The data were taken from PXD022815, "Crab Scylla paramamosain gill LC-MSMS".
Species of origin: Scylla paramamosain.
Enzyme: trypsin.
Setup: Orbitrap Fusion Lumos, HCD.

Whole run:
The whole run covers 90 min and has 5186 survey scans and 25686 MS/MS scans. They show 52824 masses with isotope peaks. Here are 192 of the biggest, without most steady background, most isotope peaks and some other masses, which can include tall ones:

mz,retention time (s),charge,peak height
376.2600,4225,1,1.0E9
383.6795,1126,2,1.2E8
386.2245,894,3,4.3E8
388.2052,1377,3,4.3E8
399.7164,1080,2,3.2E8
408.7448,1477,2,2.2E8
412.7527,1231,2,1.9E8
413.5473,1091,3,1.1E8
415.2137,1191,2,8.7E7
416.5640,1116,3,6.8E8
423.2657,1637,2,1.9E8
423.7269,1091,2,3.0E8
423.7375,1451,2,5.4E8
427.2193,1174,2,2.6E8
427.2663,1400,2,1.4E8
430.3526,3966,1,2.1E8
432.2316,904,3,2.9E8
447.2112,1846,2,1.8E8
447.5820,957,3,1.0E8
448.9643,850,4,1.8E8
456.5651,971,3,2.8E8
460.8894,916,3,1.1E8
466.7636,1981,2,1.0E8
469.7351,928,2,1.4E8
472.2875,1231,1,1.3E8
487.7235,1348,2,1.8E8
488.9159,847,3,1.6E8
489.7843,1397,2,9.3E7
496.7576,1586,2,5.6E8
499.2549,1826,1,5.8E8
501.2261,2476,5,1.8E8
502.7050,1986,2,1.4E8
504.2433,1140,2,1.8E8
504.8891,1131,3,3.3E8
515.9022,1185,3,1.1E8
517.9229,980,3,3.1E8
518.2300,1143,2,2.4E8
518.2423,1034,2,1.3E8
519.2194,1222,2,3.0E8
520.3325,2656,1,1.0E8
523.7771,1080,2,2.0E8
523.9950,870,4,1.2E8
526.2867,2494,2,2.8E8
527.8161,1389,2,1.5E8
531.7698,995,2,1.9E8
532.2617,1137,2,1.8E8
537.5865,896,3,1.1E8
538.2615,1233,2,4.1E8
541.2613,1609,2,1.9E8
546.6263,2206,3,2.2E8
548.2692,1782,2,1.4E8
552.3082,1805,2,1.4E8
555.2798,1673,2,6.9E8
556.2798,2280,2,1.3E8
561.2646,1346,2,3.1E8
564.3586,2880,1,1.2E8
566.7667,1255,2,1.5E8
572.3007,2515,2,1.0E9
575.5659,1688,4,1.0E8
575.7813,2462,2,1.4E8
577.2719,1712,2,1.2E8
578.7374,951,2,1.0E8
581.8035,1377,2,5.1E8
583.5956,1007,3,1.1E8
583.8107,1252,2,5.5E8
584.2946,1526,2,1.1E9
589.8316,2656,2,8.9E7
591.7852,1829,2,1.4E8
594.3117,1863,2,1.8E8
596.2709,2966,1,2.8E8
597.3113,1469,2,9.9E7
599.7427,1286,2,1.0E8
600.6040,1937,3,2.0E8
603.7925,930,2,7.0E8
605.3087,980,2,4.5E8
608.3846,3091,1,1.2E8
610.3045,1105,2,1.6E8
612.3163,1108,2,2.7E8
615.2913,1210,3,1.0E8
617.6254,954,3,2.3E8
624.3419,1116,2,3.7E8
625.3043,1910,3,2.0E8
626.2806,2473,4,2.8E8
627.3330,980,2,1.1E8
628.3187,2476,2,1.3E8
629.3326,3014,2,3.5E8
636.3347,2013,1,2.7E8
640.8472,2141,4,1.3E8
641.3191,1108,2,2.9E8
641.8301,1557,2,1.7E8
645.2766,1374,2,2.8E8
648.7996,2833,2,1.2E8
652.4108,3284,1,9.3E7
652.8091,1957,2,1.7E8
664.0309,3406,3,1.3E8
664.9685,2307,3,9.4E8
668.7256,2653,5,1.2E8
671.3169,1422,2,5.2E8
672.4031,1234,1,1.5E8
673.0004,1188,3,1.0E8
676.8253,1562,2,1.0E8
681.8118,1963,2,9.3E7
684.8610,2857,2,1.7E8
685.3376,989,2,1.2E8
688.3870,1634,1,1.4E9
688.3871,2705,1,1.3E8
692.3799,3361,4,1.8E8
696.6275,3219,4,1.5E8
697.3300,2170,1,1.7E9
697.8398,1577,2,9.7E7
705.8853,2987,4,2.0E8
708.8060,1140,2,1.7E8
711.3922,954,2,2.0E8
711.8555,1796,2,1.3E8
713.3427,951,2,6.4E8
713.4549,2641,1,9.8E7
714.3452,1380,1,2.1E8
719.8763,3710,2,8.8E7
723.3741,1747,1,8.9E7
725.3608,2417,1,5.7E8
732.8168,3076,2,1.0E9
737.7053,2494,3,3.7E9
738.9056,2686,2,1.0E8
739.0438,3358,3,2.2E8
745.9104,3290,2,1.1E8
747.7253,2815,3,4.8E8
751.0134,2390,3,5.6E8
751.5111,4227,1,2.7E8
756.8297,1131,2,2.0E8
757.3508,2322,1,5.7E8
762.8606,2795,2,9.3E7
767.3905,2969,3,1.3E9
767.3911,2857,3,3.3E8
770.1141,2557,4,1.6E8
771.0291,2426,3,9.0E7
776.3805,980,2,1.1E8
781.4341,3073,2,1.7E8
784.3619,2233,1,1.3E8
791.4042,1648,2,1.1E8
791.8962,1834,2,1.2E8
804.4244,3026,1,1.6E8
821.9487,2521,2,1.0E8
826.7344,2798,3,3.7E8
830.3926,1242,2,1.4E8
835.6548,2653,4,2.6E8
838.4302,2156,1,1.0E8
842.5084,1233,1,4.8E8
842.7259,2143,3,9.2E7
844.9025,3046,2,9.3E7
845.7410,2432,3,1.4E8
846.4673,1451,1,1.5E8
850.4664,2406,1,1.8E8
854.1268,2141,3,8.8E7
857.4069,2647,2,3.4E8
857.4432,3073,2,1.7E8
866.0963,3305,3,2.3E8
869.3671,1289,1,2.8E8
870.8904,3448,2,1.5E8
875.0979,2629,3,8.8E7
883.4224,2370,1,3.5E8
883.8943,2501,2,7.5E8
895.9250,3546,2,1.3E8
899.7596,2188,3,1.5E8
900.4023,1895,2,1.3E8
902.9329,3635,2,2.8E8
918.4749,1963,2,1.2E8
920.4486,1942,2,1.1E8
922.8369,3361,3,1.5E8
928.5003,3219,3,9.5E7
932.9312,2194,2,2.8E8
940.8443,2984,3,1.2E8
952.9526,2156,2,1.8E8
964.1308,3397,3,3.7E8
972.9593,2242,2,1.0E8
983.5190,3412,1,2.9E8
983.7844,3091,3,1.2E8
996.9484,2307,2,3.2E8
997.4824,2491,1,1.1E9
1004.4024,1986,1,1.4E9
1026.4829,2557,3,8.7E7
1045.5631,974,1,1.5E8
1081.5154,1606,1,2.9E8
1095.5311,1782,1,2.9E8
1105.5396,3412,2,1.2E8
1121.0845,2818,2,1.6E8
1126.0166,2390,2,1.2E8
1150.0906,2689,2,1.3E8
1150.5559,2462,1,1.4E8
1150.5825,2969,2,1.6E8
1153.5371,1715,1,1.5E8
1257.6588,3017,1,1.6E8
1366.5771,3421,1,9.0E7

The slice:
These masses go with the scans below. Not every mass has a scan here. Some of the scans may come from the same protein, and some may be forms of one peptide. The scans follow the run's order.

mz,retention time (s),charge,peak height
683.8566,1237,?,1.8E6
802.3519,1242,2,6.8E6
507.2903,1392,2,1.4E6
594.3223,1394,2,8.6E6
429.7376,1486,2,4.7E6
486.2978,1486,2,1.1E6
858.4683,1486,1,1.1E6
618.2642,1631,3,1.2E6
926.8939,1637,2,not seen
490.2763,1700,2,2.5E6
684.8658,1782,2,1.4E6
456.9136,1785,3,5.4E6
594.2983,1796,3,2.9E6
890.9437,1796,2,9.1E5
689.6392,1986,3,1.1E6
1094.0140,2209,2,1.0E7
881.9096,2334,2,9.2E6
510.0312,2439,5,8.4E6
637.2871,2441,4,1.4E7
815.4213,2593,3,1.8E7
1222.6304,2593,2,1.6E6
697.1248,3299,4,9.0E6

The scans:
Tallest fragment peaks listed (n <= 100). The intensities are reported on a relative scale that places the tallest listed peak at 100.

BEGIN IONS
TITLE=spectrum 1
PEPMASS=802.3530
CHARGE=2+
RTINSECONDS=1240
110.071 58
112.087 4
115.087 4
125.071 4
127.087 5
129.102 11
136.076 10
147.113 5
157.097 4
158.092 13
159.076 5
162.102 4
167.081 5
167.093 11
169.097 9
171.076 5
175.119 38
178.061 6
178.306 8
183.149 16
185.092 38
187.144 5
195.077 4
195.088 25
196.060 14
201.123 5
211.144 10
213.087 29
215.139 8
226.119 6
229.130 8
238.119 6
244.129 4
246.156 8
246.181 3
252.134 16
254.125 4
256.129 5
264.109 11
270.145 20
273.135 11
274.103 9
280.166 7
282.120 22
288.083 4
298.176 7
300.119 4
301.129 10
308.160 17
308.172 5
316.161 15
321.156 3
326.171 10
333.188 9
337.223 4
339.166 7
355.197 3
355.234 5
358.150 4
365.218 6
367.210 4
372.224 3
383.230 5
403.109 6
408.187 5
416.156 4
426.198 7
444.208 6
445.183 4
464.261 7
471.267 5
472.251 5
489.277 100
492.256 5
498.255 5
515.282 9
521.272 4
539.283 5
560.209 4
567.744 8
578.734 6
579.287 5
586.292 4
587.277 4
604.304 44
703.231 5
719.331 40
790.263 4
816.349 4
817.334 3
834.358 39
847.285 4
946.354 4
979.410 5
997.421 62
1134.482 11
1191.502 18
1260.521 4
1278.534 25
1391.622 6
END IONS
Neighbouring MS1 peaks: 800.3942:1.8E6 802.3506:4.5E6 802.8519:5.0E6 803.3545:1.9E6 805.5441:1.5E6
What each peak is:
| m/z | ion |
|---|---|
| 175.12 | y1 +R |
| 246.16 | y2 +A |
| 333.19 | y3 +S |
| 489.28 | y5 +GV |
| 604.30 | y6 +D |
| 719.33 | y7 +D |
| 834.36 | y8 +D |
| 997.42 | y9 +Y |
| 1134.48 | y10 +H |
| 567.74 | y10(2+) |
| 1191.50 | y11 +G |
| 1278.53 | y12 +S |
| 1391.62 | y13 +L |
| 213.09 | b2 +DP |
| 326.17 | b3 +L |
| 158.09 | y1-NH3 |
| 229.13 | y2-NH3 |
| 316.16 | y3-NH3 |
| 471.27 | y5-H2O |
| 472.25 | y5-NH3 |
| 586.29 | y6-H2O |
| 587.28 | y6-NH3 |
| 816.35 | y8-H2O |
| 817.33 | y8-NH3 |
| 979.41 | y9-H2O |
| 1260.52 | y12-H2O |
| 195.08 | b2-H2O |
| 308.16 | b3-H2O |
| 185.09 | a2 |
| 298.18 | a3 |
| 129.10 | internal GV-CO |
| 157.10 | internal GV |
| 159.08 | internal SA |
| 167.09 | internal GH-CO |
| 183.15 | internal PL-CO |
| 195.09 | internal GH |
| 201.12 | internal LS |
| 211.14 | internal PL |
| 226.12 | internal GVS-H2O |
| 244.13 | internal GVS |
| 264.11 | internal SGH-H2O |
| 273.14 | internal HY-CO |
| 282.12 | internal SGH |
| 288.08 | internal DDG |
| 301.13 | internal HY |
| 355.20 | internal PLSG |
| 358.15 | internal GHY |
| 403.11 | internal DDDG |
| 416.16 | internal HYD |
| 445.18 | internal SGHY |
| 492.26 | internal PLSGH |
| 110.07 | immonium H |
| 112.09 | immonium R-NH3 |
| 136.08 | immonium Y |
Putative peptide: DPLSGHYDDDGVSAR
Assignment confidence: 99%

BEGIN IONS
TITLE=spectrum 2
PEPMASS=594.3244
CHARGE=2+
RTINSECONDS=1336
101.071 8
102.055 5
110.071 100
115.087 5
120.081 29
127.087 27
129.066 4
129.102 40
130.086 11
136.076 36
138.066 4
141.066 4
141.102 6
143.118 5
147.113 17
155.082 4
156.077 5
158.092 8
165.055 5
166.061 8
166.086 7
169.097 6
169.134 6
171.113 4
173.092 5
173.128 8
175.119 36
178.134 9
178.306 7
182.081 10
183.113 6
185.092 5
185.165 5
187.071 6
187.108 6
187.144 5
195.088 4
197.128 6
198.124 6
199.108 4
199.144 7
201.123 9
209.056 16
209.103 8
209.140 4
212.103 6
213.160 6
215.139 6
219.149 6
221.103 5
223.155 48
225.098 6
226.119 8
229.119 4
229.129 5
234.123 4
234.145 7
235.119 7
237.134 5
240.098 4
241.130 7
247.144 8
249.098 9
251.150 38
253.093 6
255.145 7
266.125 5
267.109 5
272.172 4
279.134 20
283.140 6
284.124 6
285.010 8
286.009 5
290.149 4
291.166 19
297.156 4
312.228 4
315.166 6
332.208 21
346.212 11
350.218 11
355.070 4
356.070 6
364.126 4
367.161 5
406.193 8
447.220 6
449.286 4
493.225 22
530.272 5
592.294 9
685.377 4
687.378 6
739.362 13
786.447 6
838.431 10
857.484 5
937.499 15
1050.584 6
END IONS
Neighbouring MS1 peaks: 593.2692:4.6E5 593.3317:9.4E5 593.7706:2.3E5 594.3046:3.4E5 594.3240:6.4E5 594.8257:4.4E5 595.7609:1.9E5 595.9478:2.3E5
What each peak is:
| m/z | ion |
|---|---|
| 147.11 | y1 +K |
| 234.15 | y2 +S |
| 291.17 | y3 +G |
| 406.19 | y4 +D |
| 493.23 | y5 +S |
| 592.29 | y6 +V |
| 739.36 | y7 +F |
| 838.43 | y8 +V |
| 937.50 | y9 +V |
| 1050.58 | y10 +L |
| 251.15 | b2 +HL |
| 350.22 | b3 +V |
| 449.29 | b4 +V |
| 129.10 | y1-H2O |
| 130.09 | y1-NH3 |
| 332.21 | b3-H2O |
| 223.16 | a2 |
| 312.23 | internal LVV |
| 346.21 | internal VVF |
| 110.07 | immonium H |
| 120.08 | immonium F |
Putative peptide: HLVVFVSDGSK
Assignment confidence: 99%

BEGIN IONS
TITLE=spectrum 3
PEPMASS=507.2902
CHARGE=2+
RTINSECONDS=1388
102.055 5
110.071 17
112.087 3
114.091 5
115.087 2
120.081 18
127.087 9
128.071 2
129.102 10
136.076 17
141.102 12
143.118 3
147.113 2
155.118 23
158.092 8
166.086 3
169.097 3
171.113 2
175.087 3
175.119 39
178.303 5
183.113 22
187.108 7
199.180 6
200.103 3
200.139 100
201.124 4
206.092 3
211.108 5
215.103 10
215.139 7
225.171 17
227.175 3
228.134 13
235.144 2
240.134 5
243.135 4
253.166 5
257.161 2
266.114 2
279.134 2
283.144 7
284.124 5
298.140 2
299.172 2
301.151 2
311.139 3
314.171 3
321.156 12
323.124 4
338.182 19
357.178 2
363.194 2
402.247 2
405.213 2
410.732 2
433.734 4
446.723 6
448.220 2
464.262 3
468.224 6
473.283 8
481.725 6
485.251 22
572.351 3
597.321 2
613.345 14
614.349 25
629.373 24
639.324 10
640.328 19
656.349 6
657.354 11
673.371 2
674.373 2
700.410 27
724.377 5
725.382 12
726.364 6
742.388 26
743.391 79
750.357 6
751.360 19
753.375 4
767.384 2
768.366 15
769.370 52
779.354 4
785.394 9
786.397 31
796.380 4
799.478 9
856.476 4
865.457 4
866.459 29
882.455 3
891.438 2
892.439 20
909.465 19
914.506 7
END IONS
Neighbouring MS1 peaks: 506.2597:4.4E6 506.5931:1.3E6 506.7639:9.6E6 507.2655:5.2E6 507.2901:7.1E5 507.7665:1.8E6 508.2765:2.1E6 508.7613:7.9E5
What each peak is:
| m/z | ion |
|---|---|
| 175.12 | y1 +R |
| 402.25 | y3 +QV |
| 473.28 | y4 +A |
| 572.35 | y5 +V |
| 629.37 | y6 +G |
| 700.41 | y7 +A |
| 799.48 | y8 +V |
| 914.51 | y9 +D |
| 215.10 | b2 +VD |
| 314.17 | b3 +V |
| 158.09 | y1-NH3 |
| 257.16 | y2-NH3 |
| 187.11 | a2 |
| 112.09 | immonium R-NH3 |
Putative peptide: VDVAGVAQVR
Assignment confidence: 90%

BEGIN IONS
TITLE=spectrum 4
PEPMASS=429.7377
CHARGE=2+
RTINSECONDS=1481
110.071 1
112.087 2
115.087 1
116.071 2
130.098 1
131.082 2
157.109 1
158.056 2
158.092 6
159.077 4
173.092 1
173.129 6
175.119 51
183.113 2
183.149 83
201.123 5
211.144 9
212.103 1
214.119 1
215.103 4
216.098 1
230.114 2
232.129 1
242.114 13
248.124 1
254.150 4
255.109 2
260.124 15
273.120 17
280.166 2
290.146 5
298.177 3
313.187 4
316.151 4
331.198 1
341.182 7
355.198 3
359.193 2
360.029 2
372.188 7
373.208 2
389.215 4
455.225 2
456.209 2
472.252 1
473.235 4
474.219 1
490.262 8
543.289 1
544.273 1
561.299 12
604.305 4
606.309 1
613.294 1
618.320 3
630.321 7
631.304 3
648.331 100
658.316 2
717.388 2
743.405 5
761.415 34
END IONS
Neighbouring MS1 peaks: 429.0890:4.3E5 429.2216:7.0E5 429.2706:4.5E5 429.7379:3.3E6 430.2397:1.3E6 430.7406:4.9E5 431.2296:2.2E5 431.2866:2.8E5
What each peak is:
| m/z | ion |
|---|---|
| 175.12 | y1 +R |
| 290.15 | y2 +D |
| 389.22 | y3 +V |
| 490.26 | y4 +T |
| 561.30 | y5 +A |
| 648.33 | y6 +S |
| 761.42 | y7 +I |
| 211.14 | b2 +PI |
| 298.18 | b3 +S |
| 157.11 | y1-H2O |
| 158.09 | y1-NH3 |
| 273.12 | y2-NH3 |
| 372.19 | y3-NH3 |
| 472.25 | y4-H2O |
| 473.24 | y4-NH3 |
| 543.29 | y5-H2O |
| 544.27 | y5-NH3 |
| 630.32 | y6-H2O |
| 631.30 | y6-NH3 |
| 743.41 | y7-H2O |
| 280.17 | b3-H2O |
| 183.15 | a2 |
| 131.08 | internal SA-CO |
| 159.08 | internal SA |
| 173.09 | internal AT |
| 173.13 | internal IS-CO |
| 183.11 | internal IS-H2O |
| 201.12 | internal IS |
| 215.10 | internal VD |
| 242.11 | internal SAT-H2O |
| 260.12 | internal SAT |
| 316.15 | internal TVD |
| 359.19 | internal SATV |
| 373.21 | internal ISAT |
| 112.09 | immonium R-NH3 |
Putative peptide: PISATVDR
Assignment confidence: 99%

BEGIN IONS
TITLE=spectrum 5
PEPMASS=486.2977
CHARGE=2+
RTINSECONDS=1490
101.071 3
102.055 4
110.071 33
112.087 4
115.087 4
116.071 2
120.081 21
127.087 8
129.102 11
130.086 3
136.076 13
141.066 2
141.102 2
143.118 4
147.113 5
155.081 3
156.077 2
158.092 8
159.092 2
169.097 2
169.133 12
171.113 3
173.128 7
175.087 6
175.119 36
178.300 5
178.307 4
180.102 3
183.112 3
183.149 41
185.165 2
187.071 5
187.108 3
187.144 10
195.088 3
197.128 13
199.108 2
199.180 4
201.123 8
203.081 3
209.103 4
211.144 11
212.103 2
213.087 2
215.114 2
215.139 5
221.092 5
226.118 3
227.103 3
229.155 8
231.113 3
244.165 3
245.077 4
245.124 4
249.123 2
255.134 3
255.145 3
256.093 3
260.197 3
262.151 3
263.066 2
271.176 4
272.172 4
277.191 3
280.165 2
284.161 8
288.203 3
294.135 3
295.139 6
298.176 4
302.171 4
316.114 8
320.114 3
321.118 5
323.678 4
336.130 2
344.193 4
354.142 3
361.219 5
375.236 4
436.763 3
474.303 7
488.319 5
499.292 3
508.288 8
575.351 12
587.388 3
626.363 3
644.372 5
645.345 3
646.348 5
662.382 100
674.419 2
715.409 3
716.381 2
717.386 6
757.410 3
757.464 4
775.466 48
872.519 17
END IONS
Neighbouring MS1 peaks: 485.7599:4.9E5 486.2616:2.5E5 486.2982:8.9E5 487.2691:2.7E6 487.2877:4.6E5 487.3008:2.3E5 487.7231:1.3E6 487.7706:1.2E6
What each peak is:
| m/z | ion |
|---|---|
| 175.12 | y1 +R |
| 262.15 | y2 +S |
| 361.22 | y3 +V |
| 474.30 | y4 +I |
| 575.35 | y5 +T |
| 662.38 | y6 +S |
| 775.47 | y7 +I |
| 872.52 | y8 +P |
| 436.76 | y8(2+) |
| 197.13 | b2 +VP |
| 158.09 | y1-NH3 |
| 245.12 | y2-NH3 |
| 344.19 | y3-NH3 |
| 644.37 | y6-H2O |
| 169.13 | a2 |
| 280.17 | internal PIS-H2O |
| 284.16 | internal IST-H2O |
| 298.18 | internal PIS |
| 302.17 | internal IST |
| 112.09 | immonium R-NH3 |
Putative peptide: VPISTIVSR
Assignment confidence: 99%

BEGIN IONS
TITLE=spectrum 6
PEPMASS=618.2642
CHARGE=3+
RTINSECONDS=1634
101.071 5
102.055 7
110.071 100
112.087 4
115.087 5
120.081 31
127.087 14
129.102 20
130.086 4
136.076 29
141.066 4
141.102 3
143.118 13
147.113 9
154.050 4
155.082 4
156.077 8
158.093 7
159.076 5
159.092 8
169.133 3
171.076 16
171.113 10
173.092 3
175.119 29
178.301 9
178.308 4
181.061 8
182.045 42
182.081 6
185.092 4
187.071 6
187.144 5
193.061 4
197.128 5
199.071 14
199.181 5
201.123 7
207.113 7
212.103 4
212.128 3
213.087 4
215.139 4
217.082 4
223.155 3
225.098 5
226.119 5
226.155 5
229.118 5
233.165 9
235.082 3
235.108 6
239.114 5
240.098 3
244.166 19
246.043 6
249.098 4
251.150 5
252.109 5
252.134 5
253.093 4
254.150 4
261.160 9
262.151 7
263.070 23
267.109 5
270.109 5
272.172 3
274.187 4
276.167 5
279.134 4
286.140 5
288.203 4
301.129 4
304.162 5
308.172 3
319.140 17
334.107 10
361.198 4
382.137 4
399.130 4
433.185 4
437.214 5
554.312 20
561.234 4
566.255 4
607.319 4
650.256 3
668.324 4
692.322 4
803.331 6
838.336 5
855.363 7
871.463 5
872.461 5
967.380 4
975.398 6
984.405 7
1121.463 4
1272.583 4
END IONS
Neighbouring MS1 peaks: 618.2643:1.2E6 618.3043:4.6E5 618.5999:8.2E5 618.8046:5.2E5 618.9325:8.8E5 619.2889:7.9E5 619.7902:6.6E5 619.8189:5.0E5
What each peak is:
| m/z | ion |
|---|---|
| 182.08 | y1 +Y |
| 319.14 | y2 +H |
| 433.19 | y3 +N |
| 855.36 | y7 |
| 984.41 | y8 +E |
| 1121.46 | y9 +H |
| 561.23 | y9(2+) |
| 263.07 | b2 +DM[+15.9949] |
| 334.11 | b3 +A |
| 301.13 | y2-H2O |
| 650.26 | y5-NH3 |
| 838.34 | y7-NH3 |
| 967.38 | y8-NH3 |
| 199.07 | b2-CH4SO |
| 270.11 | b3-CH4SO |
| 668.32 | b7-CH4SO |
| 286.14 | internal VEG |
| 308.17 | internal GLH |
| 437.21 | internal EGLH |
| 102.06 | immonium E |
| 110.07 | immonium H |
| 120.08 | immonium F |
| 136.08 | immonium Y |
Putative peptide: DM[+15.9949]AVEGLHESTSFNHY
Assignment confidence: 95%

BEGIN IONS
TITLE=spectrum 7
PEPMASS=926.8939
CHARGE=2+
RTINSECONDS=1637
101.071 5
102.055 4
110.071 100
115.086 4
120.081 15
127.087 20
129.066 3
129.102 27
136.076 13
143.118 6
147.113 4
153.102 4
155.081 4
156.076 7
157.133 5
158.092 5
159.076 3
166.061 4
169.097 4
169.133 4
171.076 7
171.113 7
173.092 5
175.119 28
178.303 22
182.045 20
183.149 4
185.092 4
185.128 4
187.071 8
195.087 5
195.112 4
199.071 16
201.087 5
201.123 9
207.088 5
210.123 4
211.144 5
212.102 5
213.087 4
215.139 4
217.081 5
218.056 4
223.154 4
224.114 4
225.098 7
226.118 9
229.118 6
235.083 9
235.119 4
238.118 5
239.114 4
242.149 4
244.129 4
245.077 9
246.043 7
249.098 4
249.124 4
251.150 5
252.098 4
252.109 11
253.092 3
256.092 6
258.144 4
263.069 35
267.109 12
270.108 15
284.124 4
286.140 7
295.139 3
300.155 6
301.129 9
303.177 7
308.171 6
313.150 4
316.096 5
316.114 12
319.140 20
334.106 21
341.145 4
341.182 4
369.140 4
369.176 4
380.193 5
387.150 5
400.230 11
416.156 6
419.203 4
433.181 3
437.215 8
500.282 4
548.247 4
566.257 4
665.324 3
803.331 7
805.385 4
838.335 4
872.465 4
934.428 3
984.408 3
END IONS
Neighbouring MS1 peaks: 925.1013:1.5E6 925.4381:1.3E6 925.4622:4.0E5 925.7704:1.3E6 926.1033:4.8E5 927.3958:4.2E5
What each peak is:
| m/z | ion |
|---|---|
| 319.14 | y2 +HY |
| 984.41 | y8 |
| 263.07 | b2 +DM[+15.9949] |
| 334.11 | b3 +A |
| 301.13 | y2-H2O |
| 416.16 | y3-NH3 |
| 838.34 | y7-NH3 |
| 199.07 | b2-CH4SO |
| 270.11 | b3-CH4SO |
| 316.10 | b3-H2O |
| 369.18 | b4-CH4SO |
| 805.39 | b8-CH4SO |
| 934.43 | b9-CH4SO |
| 286.14 | internal VEG |
| 300.16 | internal AVE |
| 308.17 | internal GLH |
| 380.19 | internal LHE |
| 437.22 | internal EGLH |
| 102.06 | immonium E |
| 110.07 | immonium H |
| 120.08 | immonium F |
| 136.08 | immonium Y |
Putative peptide: DM[+15.9949]AVEGLHESTSFNHY
Assignment confidence: 50%

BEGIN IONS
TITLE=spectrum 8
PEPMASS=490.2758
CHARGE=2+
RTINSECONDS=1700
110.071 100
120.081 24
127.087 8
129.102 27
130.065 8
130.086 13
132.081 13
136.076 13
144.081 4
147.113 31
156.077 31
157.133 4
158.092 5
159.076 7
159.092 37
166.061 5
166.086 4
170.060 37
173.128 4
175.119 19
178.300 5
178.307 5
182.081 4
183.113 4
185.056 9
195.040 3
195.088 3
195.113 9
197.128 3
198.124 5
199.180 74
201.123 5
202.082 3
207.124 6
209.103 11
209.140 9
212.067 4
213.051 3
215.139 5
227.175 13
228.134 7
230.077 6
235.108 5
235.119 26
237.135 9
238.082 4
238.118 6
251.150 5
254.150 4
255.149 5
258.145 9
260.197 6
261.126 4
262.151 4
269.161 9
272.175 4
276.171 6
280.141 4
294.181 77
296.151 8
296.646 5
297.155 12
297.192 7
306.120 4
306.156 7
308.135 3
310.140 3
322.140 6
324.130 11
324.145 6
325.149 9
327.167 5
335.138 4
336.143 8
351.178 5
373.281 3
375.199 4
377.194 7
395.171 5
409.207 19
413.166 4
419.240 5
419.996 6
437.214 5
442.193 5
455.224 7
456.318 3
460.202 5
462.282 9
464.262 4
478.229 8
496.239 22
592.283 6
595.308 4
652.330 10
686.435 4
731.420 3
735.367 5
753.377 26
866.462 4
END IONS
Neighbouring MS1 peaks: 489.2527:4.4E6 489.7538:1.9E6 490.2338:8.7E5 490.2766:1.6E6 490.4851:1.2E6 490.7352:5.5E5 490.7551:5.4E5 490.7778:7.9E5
What each peak is:
| m/z | ion |
|---|---|
| 147.11 | y1 +K |
| 294.18 | y2 +F |
| 409.21 | y3 +N[+0.9840] |
| 496.24 | y4 +S |
| 595.31 | y5 +V |
| 652.33 | y6 +G |
| 753.38 | y7 +T |
| 377.19 | y7(2+) |
| 866.46 | y8 +I |
| 227.18 | b2 +II |
| 129.10 | y1-H2O |
| 130.09 | y1-NH3 |
| 276.17 | y2-H2O |
| 478.23 | y4-H2O |
| 735.37 | y7-H2O |
| 199.18 | a2 |
| 258.15 | internal TGV |
| 120.08 | immonium F |
Putative peptide: IITGVSN[+0.9840]FK
Assignment confidence: 99%

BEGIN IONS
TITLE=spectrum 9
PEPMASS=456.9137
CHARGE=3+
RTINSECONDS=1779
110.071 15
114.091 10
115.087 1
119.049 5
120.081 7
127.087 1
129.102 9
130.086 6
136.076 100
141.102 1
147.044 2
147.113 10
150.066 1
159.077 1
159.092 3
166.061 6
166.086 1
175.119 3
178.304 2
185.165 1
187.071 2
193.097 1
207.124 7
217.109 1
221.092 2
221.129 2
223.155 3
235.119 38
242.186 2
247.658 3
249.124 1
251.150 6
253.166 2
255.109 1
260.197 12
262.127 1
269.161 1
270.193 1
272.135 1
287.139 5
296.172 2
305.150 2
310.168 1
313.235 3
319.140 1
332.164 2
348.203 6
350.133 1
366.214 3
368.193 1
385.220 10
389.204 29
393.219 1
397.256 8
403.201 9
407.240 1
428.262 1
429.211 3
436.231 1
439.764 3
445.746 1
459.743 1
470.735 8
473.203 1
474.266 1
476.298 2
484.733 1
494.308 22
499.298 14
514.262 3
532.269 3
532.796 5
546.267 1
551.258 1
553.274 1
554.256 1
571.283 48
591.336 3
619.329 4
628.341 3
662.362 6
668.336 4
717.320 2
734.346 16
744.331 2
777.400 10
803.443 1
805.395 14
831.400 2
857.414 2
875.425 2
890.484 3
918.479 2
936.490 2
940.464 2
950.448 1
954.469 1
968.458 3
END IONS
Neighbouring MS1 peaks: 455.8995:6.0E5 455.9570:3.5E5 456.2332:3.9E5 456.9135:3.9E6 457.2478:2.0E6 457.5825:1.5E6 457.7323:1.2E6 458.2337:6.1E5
What each peak is:
| m/z | ion |
|---|---|
| 147.11 | y1 +K |
| 260.20 | y2 +L |
| 397.26 | y3 +H |
| 494.31 | y4 +P |
| 247.66 | y4(2+) |
| 439.76 | y7(2+) +IRD |
| 532.80 | y9(2+) +GE |
| 305.15 | b2 +[+27.9949]-IY |
| 875.43 | b7 |
| 129.10 | y1-H2O |
| 130.09 | y1-NH3 |
| 242.19 | y2-H2O |
| 476.30 | y4-H2O |
| 287.14 | b2-H2O |
| 473.20 | b4-H2O |
| 857.41 | b7-H2O |
| 429.21 | b7-H2O(2+) |
| 954.47 | b8-H2O |
| 546.27 | b9-H2O(2+) |
| 114.09 | a1 |
| 348.20 | internal PHL |
| 350.13 | internal YGE |
| 385.22 | internal IRD |
| 514.26 | internal EIRD |
| 110.07 | immonium H |
| 136.08 | immonium Y |
Putative peptide: [+27.9949]-IYGEIRDPHLK
Assignment confidence: 85%

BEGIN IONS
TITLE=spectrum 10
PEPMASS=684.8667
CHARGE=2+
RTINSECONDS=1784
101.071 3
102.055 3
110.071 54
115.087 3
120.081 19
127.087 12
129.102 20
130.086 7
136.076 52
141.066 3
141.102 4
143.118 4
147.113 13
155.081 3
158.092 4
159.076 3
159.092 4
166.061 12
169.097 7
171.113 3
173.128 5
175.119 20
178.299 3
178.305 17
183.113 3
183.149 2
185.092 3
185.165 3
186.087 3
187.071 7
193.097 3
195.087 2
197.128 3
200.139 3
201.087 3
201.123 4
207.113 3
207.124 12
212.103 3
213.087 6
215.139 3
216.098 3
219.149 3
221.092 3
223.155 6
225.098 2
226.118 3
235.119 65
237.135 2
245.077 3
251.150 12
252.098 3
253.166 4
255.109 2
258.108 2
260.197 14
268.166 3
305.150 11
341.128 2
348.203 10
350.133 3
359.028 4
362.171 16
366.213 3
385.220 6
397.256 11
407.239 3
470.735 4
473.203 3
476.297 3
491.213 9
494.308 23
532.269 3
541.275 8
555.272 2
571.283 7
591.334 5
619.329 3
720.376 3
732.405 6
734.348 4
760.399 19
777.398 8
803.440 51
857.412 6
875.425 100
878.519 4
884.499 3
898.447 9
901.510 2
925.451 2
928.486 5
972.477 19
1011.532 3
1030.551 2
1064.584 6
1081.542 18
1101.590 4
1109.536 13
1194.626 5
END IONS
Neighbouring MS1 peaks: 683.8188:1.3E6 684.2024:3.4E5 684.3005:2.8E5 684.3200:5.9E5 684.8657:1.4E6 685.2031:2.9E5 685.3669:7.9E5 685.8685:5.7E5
Same neutral mass as scan 9, at another charge and at about the same time. Shared peaks include scan 9's b2, b7, y1, y2, y3 and y4.
What each peak is:
| m/z | ion |
|---|---|
| 147.11 | y1 +K |
| 260.20 | y2 +L |
| 397.26 | y3 +H |
| 494.31 | y4 +P |
| 878.52 | y7 +IRD |
| 1064.58 | y9 +GE |
| 305.15 | b2 +[+27.9949]-IY |
| 362.17 | b3 +G |
| 491.21 | b4 +E |
| 760.40 | b6 +IR |
| 875.43 | b7 +D |
| 972.48 | b8 +P |
| 1109.54 | b9 +H |
| 555.27 | b9(2+) |
| 129.10 | y1-H2O |
| 130.09 | y1-NH3 |
| 476.30 | y4-H2O |
| 473.20 | b4-H2O |
| 857.41 | b7-H2O |
| 732.41 | a6 |
| 1081.54 | a9 |
| 159.08 | internal GE-CO |
| 185.09 | internal DP-CO |
| 187.07 | internal GE |
| 193.10 | internal YG-CO |
| 207.12 | internal PH-CO |
| 213.09 | internal DP |
| 221.09 | internal YG |
| 223.16 | internal HL-CO |
| 235.12 | internal PH |
| 251.15 | internal HL |
| 348.20 | internal PHL |
| 350.13 | internal YGE |
| 385.22 | internal IRD |
| 102.06 | immonium E |
| 110.07 | immonium H |
| 136.08 | immonium Y |
Putative peptide: [+27.9949]-IYGEIRDPHLK
Assignment confidence: 90%

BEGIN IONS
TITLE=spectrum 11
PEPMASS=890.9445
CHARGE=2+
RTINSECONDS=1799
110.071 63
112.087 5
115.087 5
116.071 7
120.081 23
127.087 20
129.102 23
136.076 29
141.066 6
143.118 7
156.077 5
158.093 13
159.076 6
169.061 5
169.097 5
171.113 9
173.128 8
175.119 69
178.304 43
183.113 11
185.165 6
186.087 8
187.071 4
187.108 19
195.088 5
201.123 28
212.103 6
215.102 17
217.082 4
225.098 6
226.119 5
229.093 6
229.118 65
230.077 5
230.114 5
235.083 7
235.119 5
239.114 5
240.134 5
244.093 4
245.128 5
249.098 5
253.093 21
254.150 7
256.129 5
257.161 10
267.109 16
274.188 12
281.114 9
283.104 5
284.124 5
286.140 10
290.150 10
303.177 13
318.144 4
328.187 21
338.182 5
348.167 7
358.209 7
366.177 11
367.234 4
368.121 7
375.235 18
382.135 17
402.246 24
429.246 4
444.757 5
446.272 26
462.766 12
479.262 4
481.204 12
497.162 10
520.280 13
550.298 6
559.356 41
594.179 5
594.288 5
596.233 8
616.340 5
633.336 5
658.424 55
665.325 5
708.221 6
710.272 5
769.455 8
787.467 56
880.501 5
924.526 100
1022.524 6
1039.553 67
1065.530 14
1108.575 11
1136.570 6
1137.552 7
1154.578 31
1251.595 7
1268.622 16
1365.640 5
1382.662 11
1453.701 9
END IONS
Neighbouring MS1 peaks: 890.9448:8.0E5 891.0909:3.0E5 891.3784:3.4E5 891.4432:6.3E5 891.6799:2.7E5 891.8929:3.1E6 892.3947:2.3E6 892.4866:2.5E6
What each peak is:
| m/z | ion |
|---|---|
| 175.12 | y1 +R |
| 274.19 | y2 +V |
| 375.24 | y3 +T |
| 446.27 | y4 +A |
| 559.36 | y5 +L |
| 658.42 | y6 +V |
| 787.47 | y7 +E |
| 924.53 | y8 +H |
| 462.77 | y8(2+) |
| 1039.55 | y9 +D |
| 520.28 | y9(2+) |
| 1154.58 | y10 +N[+0.9840] |
| 1268.62 | y11 +N |
| 1382.66 | y12 +N |
| 1453.70 | y13 +A |
| 229.12 | b2 +ID |
| 328.19 | b3 +V |
| 158.09 | y1-NH3 |
| 257.16 | y2-NH3 |
| 358.21 | y3-NH3 |
| 429.25 | y4-NH3 |
| 769.46 | y7-H2O |
| 1022.52 | y9-NH3 |
| 1136.57 | y10-H2O |
| 1137.55 | y10-NH3 |
| 1251.60 | y11-NH3 |
| 1365.64 | y12-NH3 |
| 201.12 | a2 |
| 143.12 | internal VA-CO |
| 171.11 | internal VA |
| 186.09 | internal AN |
| 187.11 | internal DV-CO |
| 215.10 | internal DV |
| 225.10 | internal DH-CO |
| 229.09 | internal NN |
| 230.08 | internal NN[+0.9840] |
| 239.11 | internal HE-CO |
| 249.10 | internal HE-H2O |
| 253.09 | internal DH |
| 267.11 | internal HE |
| 286.14 | internal DVA |
| 348.17 | internal HEV-H2O |
| 366.18 | internal HEV |
| 368.12 | internal N[+0.9840]DH |
| 382.14 | internal DHE |
| 479.26 | internal HEVL |
| 481.20 | internal DHEV |
| 497.16 | internal N[+0.9840]DHE |
| 110.07 | immonium H |
| 112.09 | immonium R-NH3 |
Putative peptide: IDVANNN[+0.9840]DHEVLATVR
Assignment confidence: 99%

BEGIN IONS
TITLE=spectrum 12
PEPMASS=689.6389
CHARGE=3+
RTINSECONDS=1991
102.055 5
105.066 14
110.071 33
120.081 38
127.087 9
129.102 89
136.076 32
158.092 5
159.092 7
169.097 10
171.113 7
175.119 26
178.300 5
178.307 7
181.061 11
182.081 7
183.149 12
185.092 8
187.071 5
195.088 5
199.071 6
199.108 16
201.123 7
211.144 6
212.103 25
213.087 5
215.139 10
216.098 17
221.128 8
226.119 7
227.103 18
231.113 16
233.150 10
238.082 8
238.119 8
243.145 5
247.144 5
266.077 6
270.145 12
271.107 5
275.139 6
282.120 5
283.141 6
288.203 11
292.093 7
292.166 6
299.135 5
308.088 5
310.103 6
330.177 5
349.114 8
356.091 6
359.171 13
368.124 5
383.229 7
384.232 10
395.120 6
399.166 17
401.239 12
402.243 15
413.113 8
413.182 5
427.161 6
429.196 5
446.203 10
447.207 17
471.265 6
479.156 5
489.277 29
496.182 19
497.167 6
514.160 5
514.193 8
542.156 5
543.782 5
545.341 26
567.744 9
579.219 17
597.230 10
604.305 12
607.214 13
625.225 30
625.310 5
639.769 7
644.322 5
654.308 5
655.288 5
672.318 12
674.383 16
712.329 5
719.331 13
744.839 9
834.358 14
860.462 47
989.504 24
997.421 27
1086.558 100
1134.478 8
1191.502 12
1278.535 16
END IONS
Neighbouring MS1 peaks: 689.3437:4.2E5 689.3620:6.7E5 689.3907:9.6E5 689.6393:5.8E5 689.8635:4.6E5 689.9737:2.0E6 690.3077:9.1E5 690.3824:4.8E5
Against scan 1, this peptide measures about 463.20 Da heavier. The peaks in common include scan 1's y6, y7, y8, y9, y10, y10(2+), y11 and y12.
What each peak is:
| m/z | ion |
|---|---|
| 175.12 | y1 +R |
| 489.28 | y5 |
| 604.31 | y6 +D |
| 719.33 | y7 +D |
| 834.36 | y8 +D |
| 997.42 | y9 +Y |
| 1134.48 | y10 +H |
| 567.74 | y10(2+) |
| 1191.50 | y11 +G |
| 1278.54 | y12 +S |
| 639.77 | y12(2+) |
| 744.84 | y14(2+) +PL |
| 216.10 | b2 +SQ |
| 158.09 | y1-NH3 |
| 471.27 | y5-H2O |
| 199.07 | b2-NH3 |
| 299.14 | b3-H2O |
| 446.20 | b4-H2O |
| 282.12 | internal SGH |
| 110.07 | immonium H |
| 120.08 | immonium F |
| 136.08 | immonium Y |
Putative peptide: SQTFDPLSGHYDDDGVSAR
Assignment confidence: 99%

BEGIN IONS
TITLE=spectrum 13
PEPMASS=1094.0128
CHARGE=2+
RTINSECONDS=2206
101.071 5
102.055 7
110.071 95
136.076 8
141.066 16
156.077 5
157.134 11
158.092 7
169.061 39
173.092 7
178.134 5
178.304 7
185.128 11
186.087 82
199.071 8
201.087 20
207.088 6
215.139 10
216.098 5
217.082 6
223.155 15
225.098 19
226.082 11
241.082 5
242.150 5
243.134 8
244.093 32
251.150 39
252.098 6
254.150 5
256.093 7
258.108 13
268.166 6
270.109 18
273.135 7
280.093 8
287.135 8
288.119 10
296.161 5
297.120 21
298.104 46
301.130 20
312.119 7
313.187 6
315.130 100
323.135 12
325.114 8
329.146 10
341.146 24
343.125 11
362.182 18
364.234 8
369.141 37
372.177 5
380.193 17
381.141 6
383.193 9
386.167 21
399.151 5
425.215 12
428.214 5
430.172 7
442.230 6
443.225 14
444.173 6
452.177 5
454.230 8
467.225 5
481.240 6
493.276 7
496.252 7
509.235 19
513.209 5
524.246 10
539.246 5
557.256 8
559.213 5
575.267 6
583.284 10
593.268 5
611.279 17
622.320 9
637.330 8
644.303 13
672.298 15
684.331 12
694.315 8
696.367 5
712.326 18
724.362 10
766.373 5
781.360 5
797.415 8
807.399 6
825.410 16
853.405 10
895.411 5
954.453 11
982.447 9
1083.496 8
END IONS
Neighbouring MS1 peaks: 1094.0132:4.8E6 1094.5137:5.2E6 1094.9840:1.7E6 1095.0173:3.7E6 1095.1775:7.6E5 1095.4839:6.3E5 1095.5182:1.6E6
What each peak is:
| m/z | ion |
|---|---|
| 443.23 | y4 |
| 186.09 | b2 +AN |
| 315.13 | b3 +E |
| 386.17 | b4 +A |
| 425.22 | y4-H2O |
| 169.06 | b2-NH3 |
| 297.12 | b3-H2O |
| 298.10 | b3-NH3 |
| 369.14 | b4-NH3 |
| 481.24 | b5-H2O |
| 583.28 | b6-NH3 |
| 158.09 | a2 |
| 287.14 | a3 |
| 362.18 | internal ELH-H2O |
| 364.23 | internal LHL |
| 372.18 | internal LEE |
| 380.19 | internal ELH |
| 428.21 | internal NEAL |
| 430.17 | internal EYH |
| 467.23 | internal SELH |
| 493.28 | internal ELHL |
| 509.24 | internal HLEE |
| 559.21 | internal EEYH |
| 102.06 | immonium E |
| 110.07 | immonium H |
| 136.08 | immonium Y |
Putative peptide: ANEALTSGSELHLEEYHSSL
Assignment confidence: 30%

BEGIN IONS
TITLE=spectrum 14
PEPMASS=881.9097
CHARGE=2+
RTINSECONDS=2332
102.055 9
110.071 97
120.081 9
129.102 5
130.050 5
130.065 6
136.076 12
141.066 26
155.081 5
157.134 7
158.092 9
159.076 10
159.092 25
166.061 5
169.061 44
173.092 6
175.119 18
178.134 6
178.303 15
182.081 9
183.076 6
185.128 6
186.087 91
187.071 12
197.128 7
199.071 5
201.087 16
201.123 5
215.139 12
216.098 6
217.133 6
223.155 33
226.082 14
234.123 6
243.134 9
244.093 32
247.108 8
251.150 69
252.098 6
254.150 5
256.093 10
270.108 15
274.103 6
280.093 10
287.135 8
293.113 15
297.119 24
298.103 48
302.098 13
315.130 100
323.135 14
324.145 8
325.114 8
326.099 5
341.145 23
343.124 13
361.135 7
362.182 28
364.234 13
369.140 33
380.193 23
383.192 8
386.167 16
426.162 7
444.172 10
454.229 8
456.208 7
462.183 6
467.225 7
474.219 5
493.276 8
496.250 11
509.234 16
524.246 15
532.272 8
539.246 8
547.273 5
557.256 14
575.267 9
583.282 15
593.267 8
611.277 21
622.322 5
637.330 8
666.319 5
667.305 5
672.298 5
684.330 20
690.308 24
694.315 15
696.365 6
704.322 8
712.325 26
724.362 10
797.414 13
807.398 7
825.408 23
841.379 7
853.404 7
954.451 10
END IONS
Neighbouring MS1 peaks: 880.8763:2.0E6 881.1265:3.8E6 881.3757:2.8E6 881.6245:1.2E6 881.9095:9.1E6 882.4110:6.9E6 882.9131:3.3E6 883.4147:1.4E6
What each peak is:
| m/z | ion |
|---|---|
| 182.08 | y1 +Y |
| 690.31 | y5 |
| 186.09 | b2 +AN |
| 315.13 | b3 +E |
| 386.17 | b4 +A |
| 293.11 | y2-H2O |
| 672.30 | y5-H2O |
| 169.06 | b2-NH3 |
| 297.12 | b3-H2O |
| 298.10 | b3-NH3 |
| 369.14 | b4-NH3 |
| 158.09 | a2 |
| 287.14 | a3 |
| 256.09 | internal GSE-H2O |
| 274.10 | internal GSE |
| 361.14 | internal SGSE |
| 362.18 | internal ELH-H2O |
| 364.23 | internal LHL |
| 380.19 | internal ELH |
| 467.23 | internal SELH |
| 493.28 | internal ELHL |
| 509.23 | internal HLEE |
| 102.06 | immonium E |
| 110.07 | immonium H |
| 136.08 | immonium Y |
Putative peptide: ANEALTSGSELHLEEY
Assignment confidence: 65%

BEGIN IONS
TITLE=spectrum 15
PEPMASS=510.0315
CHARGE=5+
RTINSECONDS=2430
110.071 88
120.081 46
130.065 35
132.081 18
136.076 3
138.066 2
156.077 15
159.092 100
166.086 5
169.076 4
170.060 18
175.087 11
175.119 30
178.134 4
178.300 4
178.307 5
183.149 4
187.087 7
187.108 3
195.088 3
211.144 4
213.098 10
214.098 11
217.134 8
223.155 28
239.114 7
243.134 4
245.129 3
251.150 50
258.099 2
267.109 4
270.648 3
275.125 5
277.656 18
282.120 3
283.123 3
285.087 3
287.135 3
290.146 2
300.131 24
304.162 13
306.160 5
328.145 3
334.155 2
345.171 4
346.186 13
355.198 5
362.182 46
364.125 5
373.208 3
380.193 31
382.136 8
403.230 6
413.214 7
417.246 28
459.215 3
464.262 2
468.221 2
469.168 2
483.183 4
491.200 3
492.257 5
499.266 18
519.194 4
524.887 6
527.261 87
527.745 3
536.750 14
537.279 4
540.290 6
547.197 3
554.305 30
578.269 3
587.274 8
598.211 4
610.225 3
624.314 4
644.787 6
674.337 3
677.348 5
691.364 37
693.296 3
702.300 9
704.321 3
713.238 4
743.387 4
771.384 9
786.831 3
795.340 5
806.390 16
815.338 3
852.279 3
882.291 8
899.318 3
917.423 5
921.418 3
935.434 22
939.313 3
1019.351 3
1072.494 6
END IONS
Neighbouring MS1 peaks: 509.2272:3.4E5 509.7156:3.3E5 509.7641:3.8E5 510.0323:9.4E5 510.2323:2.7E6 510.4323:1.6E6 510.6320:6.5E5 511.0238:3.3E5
What each peak is:
| m/z | ion |
|---|---|
| 175.12 | y1 +R |
| 304.16 | y2 +E |
| 417.25 | y3 +I |
| 554.31 | y4 +H |
| 277.66 | y4(2+) |
| 691.36 | y5 +H |
| 346.19 | y5(2+) |
| 806.39 | y6 +D |
| 935.43 | y7 +E |
| 468.22 | y7(2+) |
| 1072.49 | y8 +H |
| 536.75 | y8(2+) |
| 587.27 | y9(2+) +T |
| 644.79 | y10(2+) +D |
| 702.30 | y11(2+) +D |
| 795.34 | y12(2+) +W |
| 251.15 | b2 +HL |
| 380.19 | b3 +E |
| 527.26 | b4 +F |
| 624.31 | b5 +P |
| 771.38 | b6 +F |
| 287.14 | y2-NH3 |
| 537.28 | y4-NH3 |
| 674.34 | y5-NH3 |
| 917.42 | y7-H2O |
| 459.22 | y7-H2O(2+) |
| 527.75 | y8-H2O(2+) |
| 578.27 | y9-H2O(2+) |
| 693.30 | y11-H2O(2+) |
| 786.83 | y12-NH3(2+) |
| 362.18 | b3-H2O |
| 223.16 | a2 |
| 499.27 | a4 |
| 743.39 | a6 |
| 217.13 | internal FP-CO |
| 239.11 | internal TH |
| 243.13 | internal LE |
| 245.13 | internal FP |
| 267.11 | internal HE |
| 275.13 | internal HH |
| 306.16 | internal FW-CO |
| 334.16 | internal FW |
| 364.13 | internal HED-H2O |
| 382.14 | internal HED |
| 469.17 | internal DDTH |
| 483.18 | internal DTHE |
| 519.19 | internal HEDH |
| 110.07 | immonium H |
| 120.08 | immonium F |
| 159.09 | immonium W |
Putative peptide: HLEFPFWWDDTHEDHHIER
Assignment confidence: 99%

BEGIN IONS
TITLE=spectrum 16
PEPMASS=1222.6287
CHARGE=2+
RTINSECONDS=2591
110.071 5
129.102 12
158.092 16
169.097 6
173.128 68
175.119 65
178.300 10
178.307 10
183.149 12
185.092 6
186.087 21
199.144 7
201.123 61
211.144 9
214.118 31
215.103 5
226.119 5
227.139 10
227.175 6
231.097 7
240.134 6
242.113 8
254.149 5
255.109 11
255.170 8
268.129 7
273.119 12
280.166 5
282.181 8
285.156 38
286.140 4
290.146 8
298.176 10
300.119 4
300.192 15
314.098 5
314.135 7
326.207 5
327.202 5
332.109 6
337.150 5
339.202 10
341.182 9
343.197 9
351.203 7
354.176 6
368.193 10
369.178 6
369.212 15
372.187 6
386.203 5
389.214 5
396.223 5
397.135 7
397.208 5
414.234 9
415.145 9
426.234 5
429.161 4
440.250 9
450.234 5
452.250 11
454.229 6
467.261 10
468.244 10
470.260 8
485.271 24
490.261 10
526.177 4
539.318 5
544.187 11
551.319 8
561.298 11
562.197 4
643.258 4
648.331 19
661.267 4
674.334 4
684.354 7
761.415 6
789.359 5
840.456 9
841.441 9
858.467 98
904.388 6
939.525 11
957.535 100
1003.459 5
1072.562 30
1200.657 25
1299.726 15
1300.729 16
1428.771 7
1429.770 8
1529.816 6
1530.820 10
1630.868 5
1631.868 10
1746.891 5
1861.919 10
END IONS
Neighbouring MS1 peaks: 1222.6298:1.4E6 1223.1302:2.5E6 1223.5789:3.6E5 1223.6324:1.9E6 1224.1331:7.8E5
Against scan 4, the neutral mass is about 1585.78 Da heavier. The peaks in common include that scan's y1, y2, y3, y4, y5, y6 and y7.
What each peak is:
| m/z | ion |
|---|---|
| 175.12 | y1 +R |
| 290.15 | y2 +D |
| 389.21 | y3 +V |
| 490.26 | y4 +T |
| 561.30 | y5 +A |
| 648.33 | y6 +S |
| 761.42 | y7 +I |
| 858.47 | y8 +P |
| 957.54 | y9 +V |
| 1072.56 | y10 +D |
| 1200.66 | y11 +K |
| 1299.73 | y12 +V |
| 1428.77 | y13 +E |
| 1529.82 | y14 +T |
| 1630.87 | y15 +T |
| 201.12 | b2 +SL |
| 300.19 | b3 +V |
| 414.23 | b4 +N |
| 485.27 | b5 +A |
| 158.09 | y1-NH3 |
| 273.12 | y2-NH3 |
| 372.19 | y3-NH3 |
| 840.46 | y8-H2O |
| 841.44 | y8-NH3 |
| 939.53 | y9-H2O |
| 282.18 | b3-H2O |
| 396.22 | b4-H2O |
| 397.21 | b4-NH3 |
| 467.26 | b5-H2O |
| 468.24 | b5-NH3 |
| 173.13 | a2 |
| 183.15 | internal PI-CO |
| 186.09 | internal NA |
| 211.14 | internal PI |
| 214.12 | internal VN |
| 215.10 | internal VD |
| 231.10 | internal TE |
| 280.17 | internal PIS-H2O |
| 285.16 | internal VNA |
| 286.14 | internal AVD |
| 298.18 | internal PIS |
| 314.10 | internal DDT-H2O |
| 327.20 | internal LVN |
| 332.11 | internal DDT |
| 343.20 | internal VKD |
| 369.21 | internal PISA |
| 440.25 | internal KDVP |
| 470.26 | internal PISAT |
| 1300.73 | y12+i |
| 1429.77 | y13+i |
| 1530.82 | y14+i |
| 1631.87 | y15+i |
Putative peptide: SLVNAVDDTTEVKDVPISATVDR
Assignment confidence: 99%

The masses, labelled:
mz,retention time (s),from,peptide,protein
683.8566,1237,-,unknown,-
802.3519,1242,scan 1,DPLSGHYDDDGVSAR,a variant or close relative of Hemocyanin subunit 1 (A0A0U1ZVT9)
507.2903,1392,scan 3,VDVAGVAQVR,a variant or close relative of Hemocyanin subunit 1 (A0A0U1ZVT9)
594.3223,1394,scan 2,HLVVFVSDGSK,a variant or close relative of Hemocyanin subunit 1 (A0A0U1ZVT9)
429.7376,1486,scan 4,PISATVDR,a variant or close relative of Hemocyanin subunit 1 (A0A0U1ZVT9)
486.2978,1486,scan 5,VPISTIVSR,a variant or close relative of Hemocyanin subunit 1 (A0A0U1ZVT9)
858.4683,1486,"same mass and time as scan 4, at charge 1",PISATVDR,a variant or close relative of Hemocyanin subunit 1 (A0A0U1ZVT9)
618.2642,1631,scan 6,DM[+15.9949]AVEGLHESTSFNHY,a variant or close relative of Hemocyanin subunit 1 (A0A0U1ZVT9)
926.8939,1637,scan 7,DM[+15.9949]AVEGLHESTSFNHY (only a guess),"a variant or close relative of Hemocyanin subunit 1 (A0A0U1ZVT9), if the peptide is right"
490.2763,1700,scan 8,IITGVSN[+0.9840]FK,a variant or close relative of Hemocyanin subunit 1 (A0A0U1ZVT9)
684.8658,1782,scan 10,[+27.9949]-IYGEIRDPHLK,a variant or close relative of Hemocyanin subunit 1 (A0A0U1ZVT9)
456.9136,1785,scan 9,[+27.9949]-IYGEIRDPHLK,a variant or close relative of Hemocyanin subunit 1 (A0A0U1ZVT9)
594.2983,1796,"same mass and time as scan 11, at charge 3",IDVANNN[+0.9840]DHEVLATVR,a variant or close relative of Hemocyanin subunit 1 (A0A0U1ZVT9)
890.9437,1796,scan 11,IDVANNN[+0.9840]DHEVLATVR,a variant or close relative of Hemocyanin subunit 1 (A0A0U1ZVT9)
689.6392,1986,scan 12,SQTFDPLSGHYDDDGVSAR,a variant or close relative of Hemocyanin subunit 1 (A0A0U1ZVT9)
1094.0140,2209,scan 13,ANEALTSGSELHLEEYHSSL (only a guess),"a variant or close relative of Hemocyanin subunit 1 (A0A0U1ZVT9), if the peptide is right"
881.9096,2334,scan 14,ANEALTSGSELHLEEY (uncertain),"a variant or close relative of Hemocyanin subunit 1 (A0A0U1ZVT9), if the peptide is right"
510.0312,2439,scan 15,HLEFPFWWDDTHEDHHIER,a variant or close relative of Hemocyanin subunit 1 (A0A0U1ZVT9)
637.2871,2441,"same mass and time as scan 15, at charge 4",HLEFPFWWDDTHEDHHIER,a variant or close relative of Hemocyanin subunit 1 (A0A0U1ZVT9)
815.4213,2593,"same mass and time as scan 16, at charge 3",SLVNAVDDTTEVKDVPISATVDR,a variant or close relative of Hemocyanin subunit 1 (A0A0U1ZVT9)
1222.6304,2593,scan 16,SLVNAVDDTTEVKDVPISATVDR,a variant or close relative of Hemocyanin subunit 1 (A0A0U1ZVT9)
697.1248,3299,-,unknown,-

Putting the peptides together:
- Scans 1, 2, 3, 4, 5, 6, 8, 9, 10, 11, 12, 15 and 16: 12 peptides of Hemocyanin subunit 1 (A0A0U1ZVT9) or of its close relatives. Scans 7, 13 and 14 may belong here too.